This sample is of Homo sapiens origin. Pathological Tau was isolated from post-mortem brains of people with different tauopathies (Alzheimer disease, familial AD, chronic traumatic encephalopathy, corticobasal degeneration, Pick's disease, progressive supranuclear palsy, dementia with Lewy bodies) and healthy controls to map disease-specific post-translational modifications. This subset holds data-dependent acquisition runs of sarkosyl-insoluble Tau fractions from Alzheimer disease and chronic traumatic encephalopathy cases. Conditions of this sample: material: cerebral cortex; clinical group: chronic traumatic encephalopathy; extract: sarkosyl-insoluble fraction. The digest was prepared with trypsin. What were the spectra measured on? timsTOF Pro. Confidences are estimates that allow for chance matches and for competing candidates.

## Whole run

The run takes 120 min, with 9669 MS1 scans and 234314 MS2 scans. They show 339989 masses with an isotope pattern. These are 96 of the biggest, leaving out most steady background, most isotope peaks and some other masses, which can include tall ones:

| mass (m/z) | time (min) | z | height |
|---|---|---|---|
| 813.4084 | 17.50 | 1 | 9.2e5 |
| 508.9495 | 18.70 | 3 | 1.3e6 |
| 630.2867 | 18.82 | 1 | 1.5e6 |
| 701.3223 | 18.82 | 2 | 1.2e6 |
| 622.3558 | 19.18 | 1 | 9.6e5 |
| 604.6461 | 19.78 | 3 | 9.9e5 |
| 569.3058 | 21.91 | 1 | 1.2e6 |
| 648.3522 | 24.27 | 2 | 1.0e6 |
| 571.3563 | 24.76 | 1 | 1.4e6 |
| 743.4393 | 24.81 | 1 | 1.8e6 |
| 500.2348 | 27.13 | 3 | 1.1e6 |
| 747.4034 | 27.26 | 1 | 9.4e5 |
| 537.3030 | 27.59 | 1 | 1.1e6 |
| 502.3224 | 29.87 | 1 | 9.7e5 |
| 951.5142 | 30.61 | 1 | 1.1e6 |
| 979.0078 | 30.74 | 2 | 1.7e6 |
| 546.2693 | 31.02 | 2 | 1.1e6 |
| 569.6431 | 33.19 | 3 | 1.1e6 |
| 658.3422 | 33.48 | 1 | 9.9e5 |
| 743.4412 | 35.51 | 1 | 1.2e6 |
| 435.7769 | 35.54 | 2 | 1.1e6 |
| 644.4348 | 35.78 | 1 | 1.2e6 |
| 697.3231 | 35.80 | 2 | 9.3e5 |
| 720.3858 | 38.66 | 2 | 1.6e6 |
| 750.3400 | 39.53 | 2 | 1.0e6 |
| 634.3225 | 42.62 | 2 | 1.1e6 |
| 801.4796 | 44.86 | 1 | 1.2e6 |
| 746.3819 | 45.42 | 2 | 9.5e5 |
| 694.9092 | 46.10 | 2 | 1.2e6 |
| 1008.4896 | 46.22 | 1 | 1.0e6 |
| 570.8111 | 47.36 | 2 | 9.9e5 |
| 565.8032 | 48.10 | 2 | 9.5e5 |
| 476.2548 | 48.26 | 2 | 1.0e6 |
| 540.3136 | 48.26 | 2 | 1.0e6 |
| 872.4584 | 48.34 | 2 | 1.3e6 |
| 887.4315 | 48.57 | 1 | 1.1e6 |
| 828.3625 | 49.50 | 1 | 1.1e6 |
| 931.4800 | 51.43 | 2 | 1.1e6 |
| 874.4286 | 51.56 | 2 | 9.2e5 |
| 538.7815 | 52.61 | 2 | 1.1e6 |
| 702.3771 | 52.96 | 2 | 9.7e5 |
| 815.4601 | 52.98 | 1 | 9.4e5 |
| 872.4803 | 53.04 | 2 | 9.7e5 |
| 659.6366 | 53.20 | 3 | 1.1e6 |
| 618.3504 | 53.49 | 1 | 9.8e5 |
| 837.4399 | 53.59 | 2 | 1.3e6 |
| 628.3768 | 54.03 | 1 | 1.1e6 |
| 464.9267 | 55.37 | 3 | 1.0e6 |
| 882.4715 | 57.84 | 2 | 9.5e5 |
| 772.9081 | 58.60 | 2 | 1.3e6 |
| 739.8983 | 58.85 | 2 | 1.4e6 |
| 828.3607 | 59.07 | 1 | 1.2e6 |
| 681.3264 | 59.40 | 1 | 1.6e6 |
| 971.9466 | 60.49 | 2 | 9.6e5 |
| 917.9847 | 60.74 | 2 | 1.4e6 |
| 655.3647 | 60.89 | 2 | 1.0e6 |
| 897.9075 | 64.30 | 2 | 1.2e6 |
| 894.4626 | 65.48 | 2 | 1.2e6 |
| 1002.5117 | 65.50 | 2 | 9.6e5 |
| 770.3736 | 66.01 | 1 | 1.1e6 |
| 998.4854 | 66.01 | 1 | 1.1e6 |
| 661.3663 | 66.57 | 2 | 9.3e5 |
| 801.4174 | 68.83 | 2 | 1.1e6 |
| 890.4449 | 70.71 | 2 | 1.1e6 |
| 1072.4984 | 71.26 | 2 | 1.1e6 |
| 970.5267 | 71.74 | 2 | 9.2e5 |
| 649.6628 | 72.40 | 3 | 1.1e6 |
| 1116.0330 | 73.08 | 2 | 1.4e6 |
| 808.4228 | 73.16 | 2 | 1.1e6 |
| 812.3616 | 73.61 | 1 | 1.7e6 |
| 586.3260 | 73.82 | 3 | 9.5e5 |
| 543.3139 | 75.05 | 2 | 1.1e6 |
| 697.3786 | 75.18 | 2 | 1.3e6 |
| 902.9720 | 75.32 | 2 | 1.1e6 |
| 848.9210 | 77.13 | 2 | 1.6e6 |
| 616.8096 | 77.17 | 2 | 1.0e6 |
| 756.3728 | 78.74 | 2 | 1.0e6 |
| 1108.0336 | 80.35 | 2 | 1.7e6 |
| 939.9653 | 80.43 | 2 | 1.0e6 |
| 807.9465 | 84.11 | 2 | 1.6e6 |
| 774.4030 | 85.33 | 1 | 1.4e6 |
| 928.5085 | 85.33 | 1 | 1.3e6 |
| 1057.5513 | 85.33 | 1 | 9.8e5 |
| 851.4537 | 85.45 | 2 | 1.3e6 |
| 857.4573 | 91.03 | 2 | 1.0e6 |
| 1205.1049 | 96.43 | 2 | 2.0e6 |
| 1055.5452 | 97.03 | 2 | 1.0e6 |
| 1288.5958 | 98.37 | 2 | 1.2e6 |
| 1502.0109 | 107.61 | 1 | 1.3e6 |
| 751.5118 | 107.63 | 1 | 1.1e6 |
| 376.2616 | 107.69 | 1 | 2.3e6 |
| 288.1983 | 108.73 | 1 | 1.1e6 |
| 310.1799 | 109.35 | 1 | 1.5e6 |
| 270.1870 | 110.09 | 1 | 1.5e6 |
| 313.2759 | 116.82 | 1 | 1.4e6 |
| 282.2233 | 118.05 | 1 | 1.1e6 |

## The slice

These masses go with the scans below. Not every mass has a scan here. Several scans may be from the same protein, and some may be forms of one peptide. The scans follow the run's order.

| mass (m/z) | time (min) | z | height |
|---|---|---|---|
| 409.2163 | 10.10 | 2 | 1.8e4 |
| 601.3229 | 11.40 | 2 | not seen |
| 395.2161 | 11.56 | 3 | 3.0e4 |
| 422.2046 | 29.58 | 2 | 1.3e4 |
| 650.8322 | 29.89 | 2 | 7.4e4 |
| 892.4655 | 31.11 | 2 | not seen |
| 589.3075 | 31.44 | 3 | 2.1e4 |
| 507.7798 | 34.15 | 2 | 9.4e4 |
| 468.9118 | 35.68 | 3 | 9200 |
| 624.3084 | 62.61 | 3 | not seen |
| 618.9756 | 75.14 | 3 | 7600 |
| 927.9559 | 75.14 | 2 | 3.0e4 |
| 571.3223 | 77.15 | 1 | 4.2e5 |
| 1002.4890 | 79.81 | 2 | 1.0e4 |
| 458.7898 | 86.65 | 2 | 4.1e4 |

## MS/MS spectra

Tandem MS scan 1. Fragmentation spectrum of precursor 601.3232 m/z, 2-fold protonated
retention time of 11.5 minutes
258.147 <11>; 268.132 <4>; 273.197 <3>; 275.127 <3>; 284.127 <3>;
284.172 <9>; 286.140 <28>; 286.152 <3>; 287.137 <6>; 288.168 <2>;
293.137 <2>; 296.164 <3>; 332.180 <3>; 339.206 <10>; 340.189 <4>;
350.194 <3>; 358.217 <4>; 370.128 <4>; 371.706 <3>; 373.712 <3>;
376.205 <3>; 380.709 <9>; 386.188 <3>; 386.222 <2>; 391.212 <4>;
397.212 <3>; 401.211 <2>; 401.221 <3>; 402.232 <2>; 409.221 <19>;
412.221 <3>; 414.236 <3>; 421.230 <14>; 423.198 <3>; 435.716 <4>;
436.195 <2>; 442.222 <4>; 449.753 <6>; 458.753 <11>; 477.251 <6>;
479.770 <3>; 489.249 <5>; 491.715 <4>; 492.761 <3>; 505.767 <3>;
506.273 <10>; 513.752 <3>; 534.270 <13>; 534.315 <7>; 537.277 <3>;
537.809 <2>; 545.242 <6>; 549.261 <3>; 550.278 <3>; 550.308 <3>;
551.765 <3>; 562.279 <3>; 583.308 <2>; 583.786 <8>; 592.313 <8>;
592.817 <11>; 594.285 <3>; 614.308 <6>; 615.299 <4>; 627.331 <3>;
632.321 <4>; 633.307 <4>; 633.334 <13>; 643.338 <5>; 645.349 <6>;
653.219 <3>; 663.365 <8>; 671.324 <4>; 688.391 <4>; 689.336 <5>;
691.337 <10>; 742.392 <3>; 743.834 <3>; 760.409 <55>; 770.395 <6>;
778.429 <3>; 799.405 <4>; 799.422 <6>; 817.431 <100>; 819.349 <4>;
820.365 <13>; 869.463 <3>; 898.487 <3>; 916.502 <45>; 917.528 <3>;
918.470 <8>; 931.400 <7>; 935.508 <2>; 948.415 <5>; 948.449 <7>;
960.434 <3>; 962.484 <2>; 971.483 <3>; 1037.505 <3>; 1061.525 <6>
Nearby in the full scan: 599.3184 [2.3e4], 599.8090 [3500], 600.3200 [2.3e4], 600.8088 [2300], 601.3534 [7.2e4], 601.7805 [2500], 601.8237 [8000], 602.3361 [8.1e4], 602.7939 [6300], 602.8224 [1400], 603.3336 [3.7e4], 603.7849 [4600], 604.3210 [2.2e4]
Peak annotations:
- 817.431: y7
- 760.409: y6
- 916.502: y8
- 286.140: b3
- 409.221: y7^2
- 421.230: y3
- 592.817: p-H2O^2+i
- 458.753: y8^2
- 258.147: a3
- 380.709: y6^2
- 284.172: y2
- 918.470: b9
- 592.313: p-H2O^2
- 534.315: y4
- 799.422: y7-H2O
- 645.349: y5-H2O
- 449.753: y8-H2O^2
- 614.308: int PELHH
- 340.189: int PEL
- 268.132: b3-H2O
- 397.212: int GPEL
- 898.487: y8-H2O
- 371.706: y6-H2O^2
- 275.127: int HH
- 332.180: y5^2
- 284.127: int GPE
First choice: EGVVGPELHHK
Confidence: firm, 99%
Protein: Plectin (PLEC, Q15149)

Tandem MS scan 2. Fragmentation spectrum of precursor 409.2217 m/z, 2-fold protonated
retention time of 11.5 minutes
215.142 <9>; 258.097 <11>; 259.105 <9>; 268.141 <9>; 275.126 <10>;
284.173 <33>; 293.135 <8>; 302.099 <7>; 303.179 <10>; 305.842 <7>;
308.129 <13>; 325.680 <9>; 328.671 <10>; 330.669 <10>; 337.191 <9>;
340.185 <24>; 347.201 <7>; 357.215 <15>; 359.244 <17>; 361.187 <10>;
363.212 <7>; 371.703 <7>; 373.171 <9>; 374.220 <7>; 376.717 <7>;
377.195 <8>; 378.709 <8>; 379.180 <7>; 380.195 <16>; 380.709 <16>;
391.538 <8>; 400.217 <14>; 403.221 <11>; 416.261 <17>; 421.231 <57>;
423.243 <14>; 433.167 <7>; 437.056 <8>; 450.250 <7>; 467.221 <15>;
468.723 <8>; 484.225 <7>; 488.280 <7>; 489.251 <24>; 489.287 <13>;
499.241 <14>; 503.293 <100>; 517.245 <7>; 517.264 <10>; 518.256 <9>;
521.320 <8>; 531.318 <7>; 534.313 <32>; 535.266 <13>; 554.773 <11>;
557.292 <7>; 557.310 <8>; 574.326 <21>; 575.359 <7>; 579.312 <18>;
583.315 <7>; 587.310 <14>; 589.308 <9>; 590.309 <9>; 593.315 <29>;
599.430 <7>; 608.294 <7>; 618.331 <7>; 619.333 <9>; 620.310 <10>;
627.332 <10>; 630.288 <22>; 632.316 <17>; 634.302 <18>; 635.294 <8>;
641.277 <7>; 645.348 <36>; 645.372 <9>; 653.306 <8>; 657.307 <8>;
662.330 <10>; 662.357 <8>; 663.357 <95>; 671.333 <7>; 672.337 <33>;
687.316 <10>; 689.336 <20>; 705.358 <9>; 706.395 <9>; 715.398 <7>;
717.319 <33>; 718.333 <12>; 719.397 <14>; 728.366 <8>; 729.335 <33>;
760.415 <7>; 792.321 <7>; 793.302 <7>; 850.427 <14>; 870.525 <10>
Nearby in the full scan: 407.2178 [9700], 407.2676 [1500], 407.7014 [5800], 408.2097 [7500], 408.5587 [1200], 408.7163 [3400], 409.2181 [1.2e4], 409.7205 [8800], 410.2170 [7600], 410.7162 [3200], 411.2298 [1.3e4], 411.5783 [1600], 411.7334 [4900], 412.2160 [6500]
Against scan 1, this peptide measures about 384.20 Da lighter. Shared peaks include that scan's y2, y3, y4, y6 and y6^2.
Peak annotations:
- 663.357: y5
- 421.231: y3
- 645.348: y5-H2O
- 284.173: y2
- 534.313: y4
- 340.185: int PEL
- 380.195: int ELH
- 380.709: y6^2
- 400.217: p-H2O^2
- 403.221: y3-H2O
- 653.306: b6-H2O
- 760.415: y6
- 371.703: y6-H2O^2
- 671.333: b6
First choice: GPELHHK
Confidence: firm, 99%
Protein: Plectin (PLEC, Q15149)

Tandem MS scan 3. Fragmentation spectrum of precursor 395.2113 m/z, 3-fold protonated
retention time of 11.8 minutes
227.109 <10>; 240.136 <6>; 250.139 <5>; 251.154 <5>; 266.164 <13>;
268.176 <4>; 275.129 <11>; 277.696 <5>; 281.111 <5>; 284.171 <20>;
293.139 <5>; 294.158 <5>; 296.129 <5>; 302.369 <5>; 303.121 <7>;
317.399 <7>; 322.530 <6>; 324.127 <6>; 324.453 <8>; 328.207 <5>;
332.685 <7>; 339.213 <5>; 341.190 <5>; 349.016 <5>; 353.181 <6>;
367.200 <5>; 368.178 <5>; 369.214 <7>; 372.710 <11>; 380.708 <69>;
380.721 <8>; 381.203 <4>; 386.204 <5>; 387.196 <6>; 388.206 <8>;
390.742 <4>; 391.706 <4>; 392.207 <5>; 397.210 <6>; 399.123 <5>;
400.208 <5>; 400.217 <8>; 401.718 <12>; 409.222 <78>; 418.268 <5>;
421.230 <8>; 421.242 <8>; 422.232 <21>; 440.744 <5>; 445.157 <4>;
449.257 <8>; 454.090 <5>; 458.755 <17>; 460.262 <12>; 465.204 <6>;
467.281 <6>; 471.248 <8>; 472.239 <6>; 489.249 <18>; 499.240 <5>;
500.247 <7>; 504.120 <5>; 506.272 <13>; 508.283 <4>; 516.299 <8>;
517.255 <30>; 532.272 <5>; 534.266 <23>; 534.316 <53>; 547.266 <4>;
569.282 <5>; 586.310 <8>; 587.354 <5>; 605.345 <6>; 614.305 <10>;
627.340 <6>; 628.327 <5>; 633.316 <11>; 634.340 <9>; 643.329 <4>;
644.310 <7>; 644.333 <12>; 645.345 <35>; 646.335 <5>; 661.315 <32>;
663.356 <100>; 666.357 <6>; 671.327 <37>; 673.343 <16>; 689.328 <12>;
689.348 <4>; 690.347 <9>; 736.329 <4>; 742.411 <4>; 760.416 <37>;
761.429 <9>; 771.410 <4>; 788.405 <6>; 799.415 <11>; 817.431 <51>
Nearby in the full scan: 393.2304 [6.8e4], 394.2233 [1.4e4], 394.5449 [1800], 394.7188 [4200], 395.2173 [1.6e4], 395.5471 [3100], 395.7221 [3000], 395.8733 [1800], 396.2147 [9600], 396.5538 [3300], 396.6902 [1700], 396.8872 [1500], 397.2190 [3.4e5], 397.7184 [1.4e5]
Against scan 1, this peptide measures about 18.02 Da lighter. Recurring here: scan 1's y2, y3, y4, y6, y6^2, y7, y7^2 and y8^2.
Peak annotations:
- 663.356: y5
- 409.222: y7^2
- 380.708: y6^2
- 534.316: y4
- 817.431: y7
- 760.416: y6
- 645.345: y5-H2O
- 517.255: int ELHH
- 284.171: y2
- 458.755: y8^2
- 799.415: y7-H2O
- 614.305: int PELHH
- 421.230: y3
- 388.206: int LHH
- 400.217: y7-H2O^2
- 240.136: a3
- 397.210: int GPEL
- 367.200: b4
- 646.335: y5-NH3
- 508.283: y9^2
First choice: [Glu->pyro-Glu]-EGVVGPELHHK
Confidence: fair, 75%
Protein: Plectin (PLEC, Q15149), if the peptide is right

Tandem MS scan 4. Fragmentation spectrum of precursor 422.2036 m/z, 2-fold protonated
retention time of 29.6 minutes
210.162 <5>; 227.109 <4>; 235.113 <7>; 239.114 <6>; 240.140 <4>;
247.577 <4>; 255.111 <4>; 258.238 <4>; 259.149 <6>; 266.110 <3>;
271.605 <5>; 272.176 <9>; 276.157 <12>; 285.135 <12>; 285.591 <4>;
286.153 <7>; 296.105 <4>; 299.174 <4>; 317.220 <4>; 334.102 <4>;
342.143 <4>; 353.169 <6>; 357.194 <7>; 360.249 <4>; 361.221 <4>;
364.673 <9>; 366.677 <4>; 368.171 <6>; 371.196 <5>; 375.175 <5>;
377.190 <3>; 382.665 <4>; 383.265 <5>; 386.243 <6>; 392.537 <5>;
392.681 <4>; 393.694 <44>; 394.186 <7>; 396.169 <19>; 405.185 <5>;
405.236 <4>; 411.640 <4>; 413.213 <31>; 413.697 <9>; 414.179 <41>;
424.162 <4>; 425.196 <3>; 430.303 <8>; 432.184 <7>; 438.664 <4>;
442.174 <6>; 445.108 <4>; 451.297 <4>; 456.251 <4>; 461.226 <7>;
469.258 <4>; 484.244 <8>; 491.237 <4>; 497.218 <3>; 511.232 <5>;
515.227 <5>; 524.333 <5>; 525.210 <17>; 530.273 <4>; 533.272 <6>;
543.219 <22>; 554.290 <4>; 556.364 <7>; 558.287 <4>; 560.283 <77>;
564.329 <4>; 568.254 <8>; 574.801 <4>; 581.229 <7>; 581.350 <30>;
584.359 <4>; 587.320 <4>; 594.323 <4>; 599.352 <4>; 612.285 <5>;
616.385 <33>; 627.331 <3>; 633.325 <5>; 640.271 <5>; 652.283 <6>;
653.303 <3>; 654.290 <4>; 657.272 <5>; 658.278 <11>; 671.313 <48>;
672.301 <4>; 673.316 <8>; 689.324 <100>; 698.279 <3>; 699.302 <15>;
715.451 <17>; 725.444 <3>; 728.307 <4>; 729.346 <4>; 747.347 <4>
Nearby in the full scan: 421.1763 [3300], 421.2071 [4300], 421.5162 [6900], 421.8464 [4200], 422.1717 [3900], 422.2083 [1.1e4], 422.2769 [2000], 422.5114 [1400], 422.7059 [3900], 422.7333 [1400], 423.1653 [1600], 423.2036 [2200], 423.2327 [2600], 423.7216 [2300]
Peak annotations:
- 689.324: y5
- 560.283: y4
- 671.313: y5-H2O
- 393.694: y6^2
- 414.179: int EFH
- 413.213: y3
- 543.219: int EFHE
- 396.169: int EFH-H2O
- 276.157: y2
- 413.697: p-NH3^2
- 568.254: b5
- 511.232: int PEFH
- 640.271: int PEFHE
- 672.301: y5-NH3
- 266.110: b3-H2O
First choice: GPEFHEK
Confidence: good, 95%
Protein: Plectin (PLEC, Q15149)

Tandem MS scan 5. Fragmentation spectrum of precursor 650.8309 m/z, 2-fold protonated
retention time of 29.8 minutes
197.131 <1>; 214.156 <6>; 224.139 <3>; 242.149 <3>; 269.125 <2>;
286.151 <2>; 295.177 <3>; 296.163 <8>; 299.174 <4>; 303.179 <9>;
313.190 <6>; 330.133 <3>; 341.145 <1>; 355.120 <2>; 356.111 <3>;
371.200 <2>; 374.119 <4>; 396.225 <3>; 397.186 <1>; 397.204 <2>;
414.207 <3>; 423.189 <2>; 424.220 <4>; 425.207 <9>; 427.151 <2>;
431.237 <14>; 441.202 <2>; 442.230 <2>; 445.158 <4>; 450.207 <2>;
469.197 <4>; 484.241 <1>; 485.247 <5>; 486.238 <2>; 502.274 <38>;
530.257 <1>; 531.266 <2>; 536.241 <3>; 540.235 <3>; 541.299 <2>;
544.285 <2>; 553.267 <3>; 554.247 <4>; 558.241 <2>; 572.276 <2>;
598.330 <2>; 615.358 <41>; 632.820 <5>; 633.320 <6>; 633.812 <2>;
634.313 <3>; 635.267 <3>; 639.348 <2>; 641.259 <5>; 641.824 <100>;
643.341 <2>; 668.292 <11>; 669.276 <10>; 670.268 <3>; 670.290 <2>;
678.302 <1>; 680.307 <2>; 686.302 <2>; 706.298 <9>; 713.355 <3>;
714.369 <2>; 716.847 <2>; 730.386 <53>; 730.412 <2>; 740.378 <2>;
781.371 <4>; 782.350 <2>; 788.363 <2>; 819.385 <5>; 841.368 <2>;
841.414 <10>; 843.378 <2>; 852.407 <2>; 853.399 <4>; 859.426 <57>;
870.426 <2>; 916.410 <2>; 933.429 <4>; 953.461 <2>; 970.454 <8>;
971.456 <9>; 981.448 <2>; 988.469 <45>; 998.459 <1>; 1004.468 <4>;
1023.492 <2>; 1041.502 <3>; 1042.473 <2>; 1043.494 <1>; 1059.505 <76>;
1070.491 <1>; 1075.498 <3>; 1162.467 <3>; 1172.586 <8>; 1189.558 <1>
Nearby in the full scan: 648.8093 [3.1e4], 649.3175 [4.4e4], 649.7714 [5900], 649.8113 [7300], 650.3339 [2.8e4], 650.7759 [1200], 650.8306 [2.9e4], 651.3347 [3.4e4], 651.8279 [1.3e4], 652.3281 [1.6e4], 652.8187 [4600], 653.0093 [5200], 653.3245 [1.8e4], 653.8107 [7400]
Peak annotations:
- 641.824: p-H2O^2
- 1059.505: y9
- 859.426: y7
- 730.386: y6
- 988.469: y8
- 615.358: y5
- 502.274: y4
- 431.237: y3
- 668.292: b6-H2O
- 841.414: y7-H2O
- 669.276: b6-NH3
- 303.179: y2
- 971.456: y8-H2O+i
- 425.207: b4-NH3
- 970.454: y8-H2O
- 1172.586: y10
- 296.163: b3-NH3
- 214.156: a2
- 313.190: b3
- 485.247: y4-NH3
- 781.371: b7-H2O
- 374.119: int EED
- 424.220: b4-H2O
- 853.399: b8-NH3
- 554.247: b5-NH3
- 445.158: int AEED
- 1041.502: y9-H2O
- 553.267: b5-H2O
- 713.355: y6-NH3
- 295.177: b3-H2O
- 356.111: int EED-H2O
- 242.149: b2
- 224.139: b2-H2O
- 414.207: y3-NH3
- 286.151: y2-NH3
- 1042.473: y9-NH3
- 686.302: b6
- 852.407: b8-H2O
- 782.350: b7-NH3
- 442.230: b4
- 598.330: y5-NH3
- 981.448: b9-NH3
- 870.426: b8
- 530.257: y9^2
First choice: QLAEEDLAQQR
Confidence: firm, 99%
Protein: Plectin (PLEC, Q15149)

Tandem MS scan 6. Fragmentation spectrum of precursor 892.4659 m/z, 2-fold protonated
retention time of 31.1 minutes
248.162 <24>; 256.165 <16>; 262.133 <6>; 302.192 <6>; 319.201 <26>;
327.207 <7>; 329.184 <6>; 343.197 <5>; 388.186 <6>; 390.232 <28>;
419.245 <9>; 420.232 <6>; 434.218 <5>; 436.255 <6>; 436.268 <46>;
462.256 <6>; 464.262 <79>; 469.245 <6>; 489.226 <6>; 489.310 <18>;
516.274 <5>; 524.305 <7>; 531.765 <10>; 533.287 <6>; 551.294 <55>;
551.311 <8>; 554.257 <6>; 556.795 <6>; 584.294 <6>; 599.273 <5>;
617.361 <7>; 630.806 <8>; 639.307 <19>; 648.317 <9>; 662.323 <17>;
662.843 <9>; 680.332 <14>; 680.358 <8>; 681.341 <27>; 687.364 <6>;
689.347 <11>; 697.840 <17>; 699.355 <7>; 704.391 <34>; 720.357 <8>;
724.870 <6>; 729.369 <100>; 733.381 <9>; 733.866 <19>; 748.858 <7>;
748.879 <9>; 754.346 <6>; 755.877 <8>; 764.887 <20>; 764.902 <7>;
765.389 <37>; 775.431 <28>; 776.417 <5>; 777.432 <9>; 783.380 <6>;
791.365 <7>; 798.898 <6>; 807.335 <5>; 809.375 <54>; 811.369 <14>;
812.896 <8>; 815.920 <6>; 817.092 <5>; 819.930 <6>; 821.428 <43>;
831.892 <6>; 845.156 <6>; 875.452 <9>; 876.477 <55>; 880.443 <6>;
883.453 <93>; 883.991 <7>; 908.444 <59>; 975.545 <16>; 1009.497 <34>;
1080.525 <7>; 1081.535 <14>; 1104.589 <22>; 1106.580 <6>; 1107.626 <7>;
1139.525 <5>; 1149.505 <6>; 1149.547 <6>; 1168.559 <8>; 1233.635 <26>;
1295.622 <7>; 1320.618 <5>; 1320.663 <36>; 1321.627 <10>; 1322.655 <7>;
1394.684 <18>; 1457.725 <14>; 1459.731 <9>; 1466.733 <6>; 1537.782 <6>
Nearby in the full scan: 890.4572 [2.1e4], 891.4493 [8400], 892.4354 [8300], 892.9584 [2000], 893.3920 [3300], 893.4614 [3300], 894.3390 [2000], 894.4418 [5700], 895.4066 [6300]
Peak annotations:
- 729.369: y14^2
- 883.453: p-H2O^2
- 464.262: b5
- 908.444: b9
- 876.477: y9
- 551.294: b6
- 809.375: b8
- 436.268: a5
- 821.428: y16^2
- 1320.663: y13
- 704.391: y7
- 1009.497: b10
- 390.232: y4
- 775.431: y8
- 1233.635: y12
- 319.201: y3
- 248.162: y2
- 1104.589: y11
- 764.887: y15^2
- 639.307: b13-H2O^2
- 1394.684: b14
- 489.310: y5
- 662.323: b7-H2O
- 697.840: b14^2
- 256.165: b3
- 975.545: y10
- 1457.725: y14
- 680.332: b7
- 689.347: b14-NH3^2
- 531.765: b11-H2O^2
- 648.317: b13^2
- 733.381: b15^2
- 720.357: y14-H2O^2
- 812.896: y16-NH3^2
- 755.877: y15-H2O^2
- 327.207: b4
- 1295.622: b13
- 1080.525: b11
- 791.365: b8-H2O
- 617.361: y6
- 533.287: b6-H2O
- 584.294: b12^2
- 1149.547: b12-H2O
- 687.364: y7-NH3
- 343.197: int VAAT
First choice: AALAHSEEVTASQVAATK
Confidence: firm, 99%
Protein: Plectin (PLEC, Q15149)

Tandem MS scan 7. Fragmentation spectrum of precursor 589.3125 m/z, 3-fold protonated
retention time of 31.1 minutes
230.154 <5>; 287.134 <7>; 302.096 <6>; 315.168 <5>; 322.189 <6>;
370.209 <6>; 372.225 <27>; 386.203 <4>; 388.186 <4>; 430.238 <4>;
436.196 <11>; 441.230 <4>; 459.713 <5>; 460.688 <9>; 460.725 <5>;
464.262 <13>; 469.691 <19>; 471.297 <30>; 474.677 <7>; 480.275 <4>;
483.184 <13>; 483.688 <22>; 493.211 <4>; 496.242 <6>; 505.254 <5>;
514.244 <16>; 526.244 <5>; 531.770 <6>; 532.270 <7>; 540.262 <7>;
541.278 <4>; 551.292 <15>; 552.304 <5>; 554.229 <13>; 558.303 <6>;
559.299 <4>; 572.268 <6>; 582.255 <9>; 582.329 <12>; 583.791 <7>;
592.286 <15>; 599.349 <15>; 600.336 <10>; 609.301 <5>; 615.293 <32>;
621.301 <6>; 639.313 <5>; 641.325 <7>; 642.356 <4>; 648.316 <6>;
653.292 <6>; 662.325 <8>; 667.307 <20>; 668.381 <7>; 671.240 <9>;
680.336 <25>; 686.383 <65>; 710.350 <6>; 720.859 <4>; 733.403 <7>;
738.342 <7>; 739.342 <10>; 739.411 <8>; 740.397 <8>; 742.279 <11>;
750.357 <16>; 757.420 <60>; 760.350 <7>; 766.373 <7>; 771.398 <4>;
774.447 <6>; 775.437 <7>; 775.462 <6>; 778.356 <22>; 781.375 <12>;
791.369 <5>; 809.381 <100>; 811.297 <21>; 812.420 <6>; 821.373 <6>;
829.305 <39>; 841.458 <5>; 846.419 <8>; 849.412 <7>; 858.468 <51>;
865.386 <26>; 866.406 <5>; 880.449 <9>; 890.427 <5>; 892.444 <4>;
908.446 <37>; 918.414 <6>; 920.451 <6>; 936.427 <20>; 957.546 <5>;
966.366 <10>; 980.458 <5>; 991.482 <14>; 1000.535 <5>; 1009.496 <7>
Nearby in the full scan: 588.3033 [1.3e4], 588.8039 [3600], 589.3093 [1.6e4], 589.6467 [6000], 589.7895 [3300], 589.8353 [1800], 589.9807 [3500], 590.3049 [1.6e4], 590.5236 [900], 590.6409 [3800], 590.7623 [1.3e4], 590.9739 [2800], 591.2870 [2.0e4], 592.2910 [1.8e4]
Relative to scan 6, this peptide measures about 18.00 Da lighter. The peaks in common include scan 6's b5, b6, b7, b8, b9, b10 and b13^2. Moved by the same mass: scan 6's y2 to 230.154, y4 to 372.225, y5 to 471.297, y6 to 599.349, y7 to 686.383.
Peak annotations:
- 809.381: b8
- 686.383: y7
- 757.420: y8
- 858.468: y9
- 908.446: b9
- 471.297: y5
- 372.225: y4
- 680.336: b7
- 551.292: b6
- 599.349: y6
- 991.482: b10-H2O
- 464.262: b5
- 483.184: int HSEE
- 582.329: y6-NH3
- 880.449: a9
- 740.397: y8-NH3
- 739.411: y8-H2O
- 662.325: b7-H2O
- 668.381: y7-H2O
- 532.270: b11-H2O^2+i
- 1009.496: b10
- 287.134: int ASQ
- 496.242: b10-H2O^2
- 322.189: int LAH
- 648.316: b13^2
- 370.209: y8-H2O^2
- 812.420: y16^2
- 531.770: b11-H2O^2
- 230.154: y2
- 639.313: b13-H2O^2
- 505.254: b10^2
- 890.427: b9-H2O
- 791.369: b8-H2O
- 315.168: int SQV
- 957.546: y10
- 386.203: int ASQV
- 388.186: int TASQ
First choice: AALAHSEEVTASQVAAT[Dehydrated]K
Confidence: good, 85%
Protein: Plectin (PLEC, Q15149)

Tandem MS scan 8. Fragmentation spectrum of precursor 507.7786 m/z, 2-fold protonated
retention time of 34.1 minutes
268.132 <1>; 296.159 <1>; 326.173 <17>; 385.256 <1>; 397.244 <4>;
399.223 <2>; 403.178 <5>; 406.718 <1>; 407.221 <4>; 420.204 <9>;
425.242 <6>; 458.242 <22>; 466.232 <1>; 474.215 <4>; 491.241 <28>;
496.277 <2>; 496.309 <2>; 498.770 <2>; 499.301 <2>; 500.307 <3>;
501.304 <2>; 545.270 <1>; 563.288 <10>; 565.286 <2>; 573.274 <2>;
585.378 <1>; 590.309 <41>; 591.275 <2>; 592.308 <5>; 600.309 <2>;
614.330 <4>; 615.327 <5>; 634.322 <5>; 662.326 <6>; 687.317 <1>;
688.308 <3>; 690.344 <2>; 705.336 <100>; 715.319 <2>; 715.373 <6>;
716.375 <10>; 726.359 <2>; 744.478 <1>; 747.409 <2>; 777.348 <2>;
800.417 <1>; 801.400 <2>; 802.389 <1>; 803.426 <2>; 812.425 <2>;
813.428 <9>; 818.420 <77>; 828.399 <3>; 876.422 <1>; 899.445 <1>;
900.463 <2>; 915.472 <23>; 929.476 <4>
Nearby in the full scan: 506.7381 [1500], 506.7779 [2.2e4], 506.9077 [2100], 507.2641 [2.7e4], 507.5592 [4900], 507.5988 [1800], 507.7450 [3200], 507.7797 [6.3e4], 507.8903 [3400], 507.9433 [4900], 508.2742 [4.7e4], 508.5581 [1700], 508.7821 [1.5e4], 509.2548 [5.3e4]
Peak annotations:
- 705.336: y6
- 818.420: y7
- 590.309: y5
- 491.241: y4
- 915.472: y8
- 458.242: y8^2
- 326.173: int PLD
- 420.204: y3
- 425.242: b4
- 403.178: y3-NH3
- 397.244: a4
- 474.215: y4-NH3
- 688.308: y6-NH3
- 496.277: int PLDVA
- 801.400: y7-NH3
- 498.770: p-H2O^2
- 800.417: y7-H2O
First choice: VPLDVAC[Propionamide]AR
Confidence: firm, 99%
Protein: Plectin (PLEC, Q15149)
Probable second peptide in the scan: LSPTDNLPR (2+, m/z 506.78): y3 385.256, b4 399.223, y4 499.301, y5 614.330, y6 715.373, y7 812.425

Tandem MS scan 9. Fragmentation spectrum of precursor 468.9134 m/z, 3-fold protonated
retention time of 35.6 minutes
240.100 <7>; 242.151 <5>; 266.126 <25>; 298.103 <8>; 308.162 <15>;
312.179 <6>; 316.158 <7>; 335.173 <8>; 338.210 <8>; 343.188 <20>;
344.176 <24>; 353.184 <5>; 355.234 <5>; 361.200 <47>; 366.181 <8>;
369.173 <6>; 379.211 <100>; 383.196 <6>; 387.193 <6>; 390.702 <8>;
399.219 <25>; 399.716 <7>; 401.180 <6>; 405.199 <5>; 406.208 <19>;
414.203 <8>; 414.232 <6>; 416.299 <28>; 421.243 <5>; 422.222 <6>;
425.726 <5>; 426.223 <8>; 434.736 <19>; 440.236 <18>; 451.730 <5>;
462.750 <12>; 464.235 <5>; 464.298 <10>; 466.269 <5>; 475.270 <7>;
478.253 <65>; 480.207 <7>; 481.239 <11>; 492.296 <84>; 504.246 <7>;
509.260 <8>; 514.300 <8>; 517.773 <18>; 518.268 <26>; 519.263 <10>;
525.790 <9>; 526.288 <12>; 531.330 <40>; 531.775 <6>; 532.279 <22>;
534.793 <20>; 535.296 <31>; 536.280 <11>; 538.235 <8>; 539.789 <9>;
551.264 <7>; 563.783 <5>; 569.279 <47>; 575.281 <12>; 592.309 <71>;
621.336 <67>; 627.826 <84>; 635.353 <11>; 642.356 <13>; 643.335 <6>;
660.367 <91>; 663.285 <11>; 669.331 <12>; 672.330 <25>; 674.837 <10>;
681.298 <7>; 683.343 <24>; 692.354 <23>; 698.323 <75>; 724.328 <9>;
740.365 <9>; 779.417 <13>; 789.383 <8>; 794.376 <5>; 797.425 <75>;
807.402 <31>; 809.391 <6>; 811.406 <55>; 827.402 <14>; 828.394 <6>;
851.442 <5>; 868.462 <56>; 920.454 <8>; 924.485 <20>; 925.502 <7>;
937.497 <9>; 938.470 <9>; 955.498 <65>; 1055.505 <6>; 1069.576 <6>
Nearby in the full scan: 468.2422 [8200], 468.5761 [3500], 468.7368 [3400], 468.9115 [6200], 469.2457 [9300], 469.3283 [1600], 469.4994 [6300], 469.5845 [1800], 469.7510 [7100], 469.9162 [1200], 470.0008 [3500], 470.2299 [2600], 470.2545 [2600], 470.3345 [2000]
Peak annotations:
- 698.323: y5
- 811.406: y6
- 569.279: y4
- 518.268: y8-NH3^2
- 924.485: y7
- 406.208: y6^2
- 440.236: y3
- 517.773: y8-H2O^2
- 462.750: y7^2
- 481.239: b4
- 335.173: b3-H2O
- 551.264: y4-H2O
- 240.100: b2
- 681.298: y5-NH3
- 312.179: y2
- 353.184: b3
- 794.376: y6-NH3
First choice: [Glu->pyro-Glu]-EQLQLLEEQHR
Confidence: fair, 70%
Protein: Plectin (PLEC, Q15149), if the peptide is right

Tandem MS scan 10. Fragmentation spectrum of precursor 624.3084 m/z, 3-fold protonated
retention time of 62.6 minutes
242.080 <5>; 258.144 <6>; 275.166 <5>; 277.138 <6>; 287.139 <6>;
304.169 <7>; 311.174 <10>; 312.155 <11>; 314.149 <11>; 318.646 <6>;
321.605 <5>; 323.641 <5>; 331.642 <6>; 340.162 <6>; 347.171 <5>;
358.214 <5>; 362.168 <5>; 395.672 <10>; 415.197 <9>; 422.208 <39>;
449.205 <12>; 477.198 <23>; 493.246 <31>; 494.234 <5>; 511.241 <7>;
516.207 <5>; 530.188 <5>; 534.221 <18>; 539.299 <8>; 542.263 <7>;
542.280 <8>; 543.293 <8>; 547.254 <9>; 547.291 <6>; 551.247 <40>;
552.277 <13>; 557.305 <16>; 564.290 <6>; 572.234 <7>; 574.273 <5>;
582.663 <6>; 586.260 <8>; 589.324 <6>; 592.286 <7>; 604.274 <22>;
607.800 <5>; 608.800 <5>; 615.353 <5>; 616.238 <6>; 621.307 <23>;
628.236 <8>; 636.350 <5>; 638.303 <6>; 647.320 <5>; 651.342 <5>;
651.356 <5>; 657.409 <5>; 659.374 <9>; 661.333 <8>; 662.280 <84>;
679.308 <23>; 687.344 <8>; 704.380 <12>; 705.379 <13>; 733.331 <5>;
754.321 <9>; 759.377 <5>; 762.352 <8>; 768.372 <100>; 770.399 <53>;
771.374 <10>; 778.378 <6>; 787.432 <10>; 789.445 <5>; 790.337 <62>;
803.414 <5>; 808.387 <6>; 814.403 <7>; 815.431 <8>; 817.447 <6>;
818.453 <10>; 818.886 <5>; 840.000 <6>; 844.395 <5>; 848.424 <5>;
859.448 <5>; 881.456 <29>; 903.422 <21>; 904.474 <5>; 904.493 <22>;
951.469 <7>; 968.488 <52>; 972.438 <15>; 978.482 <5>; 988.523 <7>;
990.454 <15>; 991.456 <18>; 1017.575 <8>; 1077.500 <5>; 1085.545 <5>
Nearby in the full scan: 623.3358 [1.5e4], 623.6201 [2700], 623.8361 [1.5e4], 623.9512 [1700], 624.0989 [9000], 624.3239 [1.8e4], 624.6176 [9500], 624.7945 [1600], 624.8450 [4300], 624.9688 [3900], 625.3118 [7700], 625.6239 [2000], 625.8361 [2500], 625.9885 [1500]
Peak annotations:
- 768.372: y6
- 662.280: b6
- 790.337: b7
- 968.488: y8
- 422.208: y3
- 493.246: y4
- 881.456: y7
- 477.198: b4
- 621.307: y5
- 904.493: y8-CH4SO
- 604.274: y5-NH3
- 903.422: b8
- 534.221: b5
- 991.456: b9+i
- 557.305: y5-CH4SO
- 972.438: b9-H2O
- 990.454: b9
- 449.205: a4
- 314.149: int GQQ
- 415.197: int TGQQ
- 547.254: int PYTGQ
- 1017.575: y9-CH4SO
- 951.469: y8-NH3
- 258.144: y2-NH3
- 516.207: b5-H2O
- 347.171: int FQA
First choice: DPYTGQQISLFQAM[Oxidation]QK
Confidence: firm, 99%
Protein: Plectin (PLEC, Q15149) (or a close relative)

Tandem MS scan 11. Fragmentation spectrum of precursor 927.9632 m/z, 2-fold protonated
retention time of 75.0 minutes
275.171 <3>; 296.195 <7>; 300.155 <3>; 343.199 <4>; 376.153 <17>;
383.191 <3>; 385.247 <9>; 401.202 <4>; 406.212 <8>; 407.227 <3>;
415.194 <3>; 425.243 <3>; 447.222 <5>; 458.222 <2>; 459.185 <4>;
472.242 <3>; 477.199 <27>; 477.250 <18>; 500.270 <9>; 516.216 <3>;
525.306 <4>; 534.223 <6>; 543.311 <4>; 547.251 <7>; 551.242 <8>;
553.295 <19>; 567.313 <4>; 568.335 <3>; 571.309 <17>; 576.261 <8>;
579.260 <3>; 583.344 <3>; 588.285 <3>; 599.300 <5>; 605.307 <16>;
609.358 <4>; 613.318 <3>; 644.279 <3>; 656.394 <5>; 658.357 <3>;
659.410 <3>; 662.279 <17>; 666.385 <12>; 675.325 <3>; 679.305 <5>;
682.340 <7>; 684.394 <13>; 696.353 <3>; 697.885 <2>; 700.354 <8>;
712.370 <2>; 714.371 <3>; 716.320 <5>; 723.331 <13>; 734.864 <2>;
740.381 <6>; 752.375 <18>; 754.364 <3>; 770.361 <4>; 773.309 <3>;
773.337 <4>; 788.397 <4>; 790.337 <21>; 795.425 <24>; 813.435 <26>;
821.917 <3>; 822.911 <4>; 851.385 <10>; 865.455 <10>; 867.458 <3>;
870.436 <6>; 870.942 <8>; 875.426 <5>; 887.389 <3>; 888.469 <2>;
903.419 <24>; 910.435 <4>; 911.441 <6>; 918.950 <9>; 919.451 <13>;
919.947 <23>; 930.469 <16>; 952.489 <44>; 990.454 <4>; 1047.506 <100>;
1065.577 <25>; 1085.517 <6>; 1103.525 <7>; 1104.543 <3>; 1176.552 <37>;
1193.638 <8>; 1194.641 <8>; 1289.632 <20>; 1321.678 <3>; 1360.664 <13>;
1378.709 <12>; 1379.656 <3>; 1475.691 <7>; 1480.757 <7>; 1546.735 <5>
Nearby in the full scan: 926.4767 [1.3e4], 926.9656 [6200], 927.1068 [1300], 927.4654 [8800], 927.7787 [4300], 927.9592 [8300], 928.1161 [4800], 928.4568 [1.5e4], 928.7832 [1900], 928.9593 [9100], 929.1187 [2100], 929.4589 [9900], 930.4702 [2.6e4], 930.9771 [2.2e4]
Against scan 10, this peptide measures about 15.99 Da lighter. Recurring here: that scan's b4, b5, b6, b7, b8 and b9. Shifted by that mass: scan 10's y3 to 406.212, y4 to 477.250, y5 to 605.307, y6 to 752.375, y7 to 865.455.
Peak annotations:
- 952.489: y8
- 477.199: b4
- 1065.577: y9
- 903.419: b8
- 919.947: p-NH3^2+i
- 790.337: b7
- 477.250: y4
- 752.375: y6
- 662.279: b6
- 376.153: b3
- 605.307: y5
- 919.451: p-NH3^2
- 1360.664: b12-H2O
- 1378.709: y12
- 865.455: y7
- 918.950: p-H2O^2
- 406.212: y3
- 1194.641: y10+i
- 1193.638: y10
- 870.942: y15^2+i
- 547.251: int PYTGQ
- 1103.525: b10
- 534.223: b5
- 740.381: y13^2
- 870.436: y15^2
- 1085.517: b10-H2O
- 875.426: a8
- 459.185: b4-H2O
- 990.454: b9
- 588.285: y5-NH3
- 275.171: y2
- 1321.678: y11
- 821.917: y14^2
- 773.309: b7-NH3
- 516.216: b5-H2O
- 415.194: int TGQQ
First choice: DPYTGQQISLFQAMQK
Confidence: firm, 99%
Protein: Plectin (PLEC, Q15149) (or a close relative)

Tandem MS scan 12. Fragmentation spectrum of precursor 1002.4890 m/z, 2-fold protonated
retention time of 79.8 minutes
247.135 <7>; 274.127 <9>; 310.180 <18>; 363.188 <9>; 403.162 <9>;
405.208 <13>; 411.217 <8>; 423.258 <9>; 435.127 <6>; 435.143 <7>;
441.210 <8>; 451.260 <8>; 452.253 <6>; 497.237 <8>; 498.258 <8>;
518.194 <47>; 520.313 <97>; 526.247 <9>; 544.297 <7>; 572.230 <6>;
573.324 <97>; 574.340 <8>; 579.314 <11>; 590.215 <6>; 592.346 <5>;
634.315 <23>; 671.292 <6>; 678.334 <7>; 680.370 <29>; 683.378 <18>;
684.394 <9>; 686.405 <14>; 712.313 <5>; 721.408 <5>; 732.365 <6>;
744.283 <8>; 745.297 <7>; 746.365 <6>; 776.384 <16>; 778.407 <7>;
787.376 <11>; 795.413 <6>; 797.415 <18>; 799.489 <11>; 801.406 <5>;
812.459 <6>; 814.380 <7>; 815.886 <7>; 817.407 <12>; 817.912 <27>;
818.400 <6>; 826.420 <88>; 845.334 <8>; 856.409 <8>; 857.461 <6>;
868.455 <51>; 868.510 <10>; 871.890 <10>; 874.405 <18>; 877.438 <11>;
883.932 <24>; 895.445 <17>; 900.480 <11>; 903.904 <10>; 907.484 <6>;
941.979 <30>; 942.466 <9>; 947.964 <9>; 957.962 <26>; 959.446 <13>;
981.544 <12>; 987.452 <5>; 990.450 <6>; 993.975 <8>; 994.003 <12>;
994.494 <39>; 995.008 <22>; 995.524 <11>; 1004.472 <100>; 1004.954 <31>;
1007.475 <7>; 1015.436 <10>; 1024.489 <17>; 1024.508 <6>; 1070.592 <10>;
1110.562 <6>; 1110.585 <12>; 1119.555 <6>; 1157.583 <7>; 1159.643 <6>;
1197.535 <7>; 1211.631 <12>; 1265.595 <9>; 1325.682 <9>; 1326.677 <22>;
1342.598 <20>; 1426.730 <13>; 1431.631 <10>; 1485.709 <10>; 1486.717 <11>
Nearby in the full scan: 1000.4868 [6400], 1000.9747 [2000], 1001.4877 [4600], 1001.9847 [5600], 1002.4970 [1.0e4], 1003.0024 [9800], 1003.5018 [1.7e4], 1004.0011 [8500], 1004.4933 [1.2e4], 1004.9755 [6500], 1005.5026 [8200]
Peak annotations: -
First choice: unknown

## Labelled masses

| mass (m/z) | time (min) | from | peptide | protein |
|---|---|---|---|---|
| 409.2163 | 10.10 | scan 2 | GPELHHK | PLEC |
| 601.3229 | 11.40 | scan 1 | EGVVGPELHHK | PLEC |
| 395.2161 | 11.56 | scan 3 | [Glu->pyro-Glu]-EGVVGPELHHK (uncertain) | PLEC, if the peptide is right |
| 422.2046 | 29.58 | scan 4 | GPEFHEK | PLEC |
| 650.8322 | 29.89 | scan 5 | QLAEEDLAQQR | PLEC |
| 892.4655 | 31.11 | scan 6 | AALAHSEEVTASQVAATK | PLEC |
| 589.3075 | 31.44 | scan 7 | AALAHSEEVTASQVAAT[Dehydrated]K | PLEC |
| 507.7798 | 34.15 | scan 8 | VPLDVAC[Propionamide]AR | PLEC |
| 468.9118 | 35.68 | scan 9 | [Glu->pyro-Glu]-EQLQLLEEQHR (uncertain) | PLEC, if the peptide is right |
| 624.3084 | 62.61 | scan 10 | DPYTGQQISLFQAM[Oxidation]QK | PLEC (or a close relative) |
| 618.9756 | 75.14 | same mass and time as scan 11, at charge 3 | DPYTGQQISLFQAMQK | PLEC (or a close relative) |
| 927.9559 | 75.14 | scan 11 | DPYTGQQISLFQAMQK | PLEC (or a close relative) |
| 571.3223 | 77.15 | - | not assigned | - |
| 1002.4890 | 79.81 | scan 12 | not assigned | - |
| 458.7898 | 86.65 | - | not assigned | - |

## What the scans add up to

- Scans 1, 2, 4, 5, 6, 7, 8, 10 and 11: 7 peptides of Plectin (PLEC, Q15149). These scans cover residues 2432-2442, 2744-2761, 2893-2903, 2916-2931, 3225-3231 and 3289-3297 of its 4684 residues. 1 of the peptides could also come from a close relative. Scans 3 and 9 may belong here too.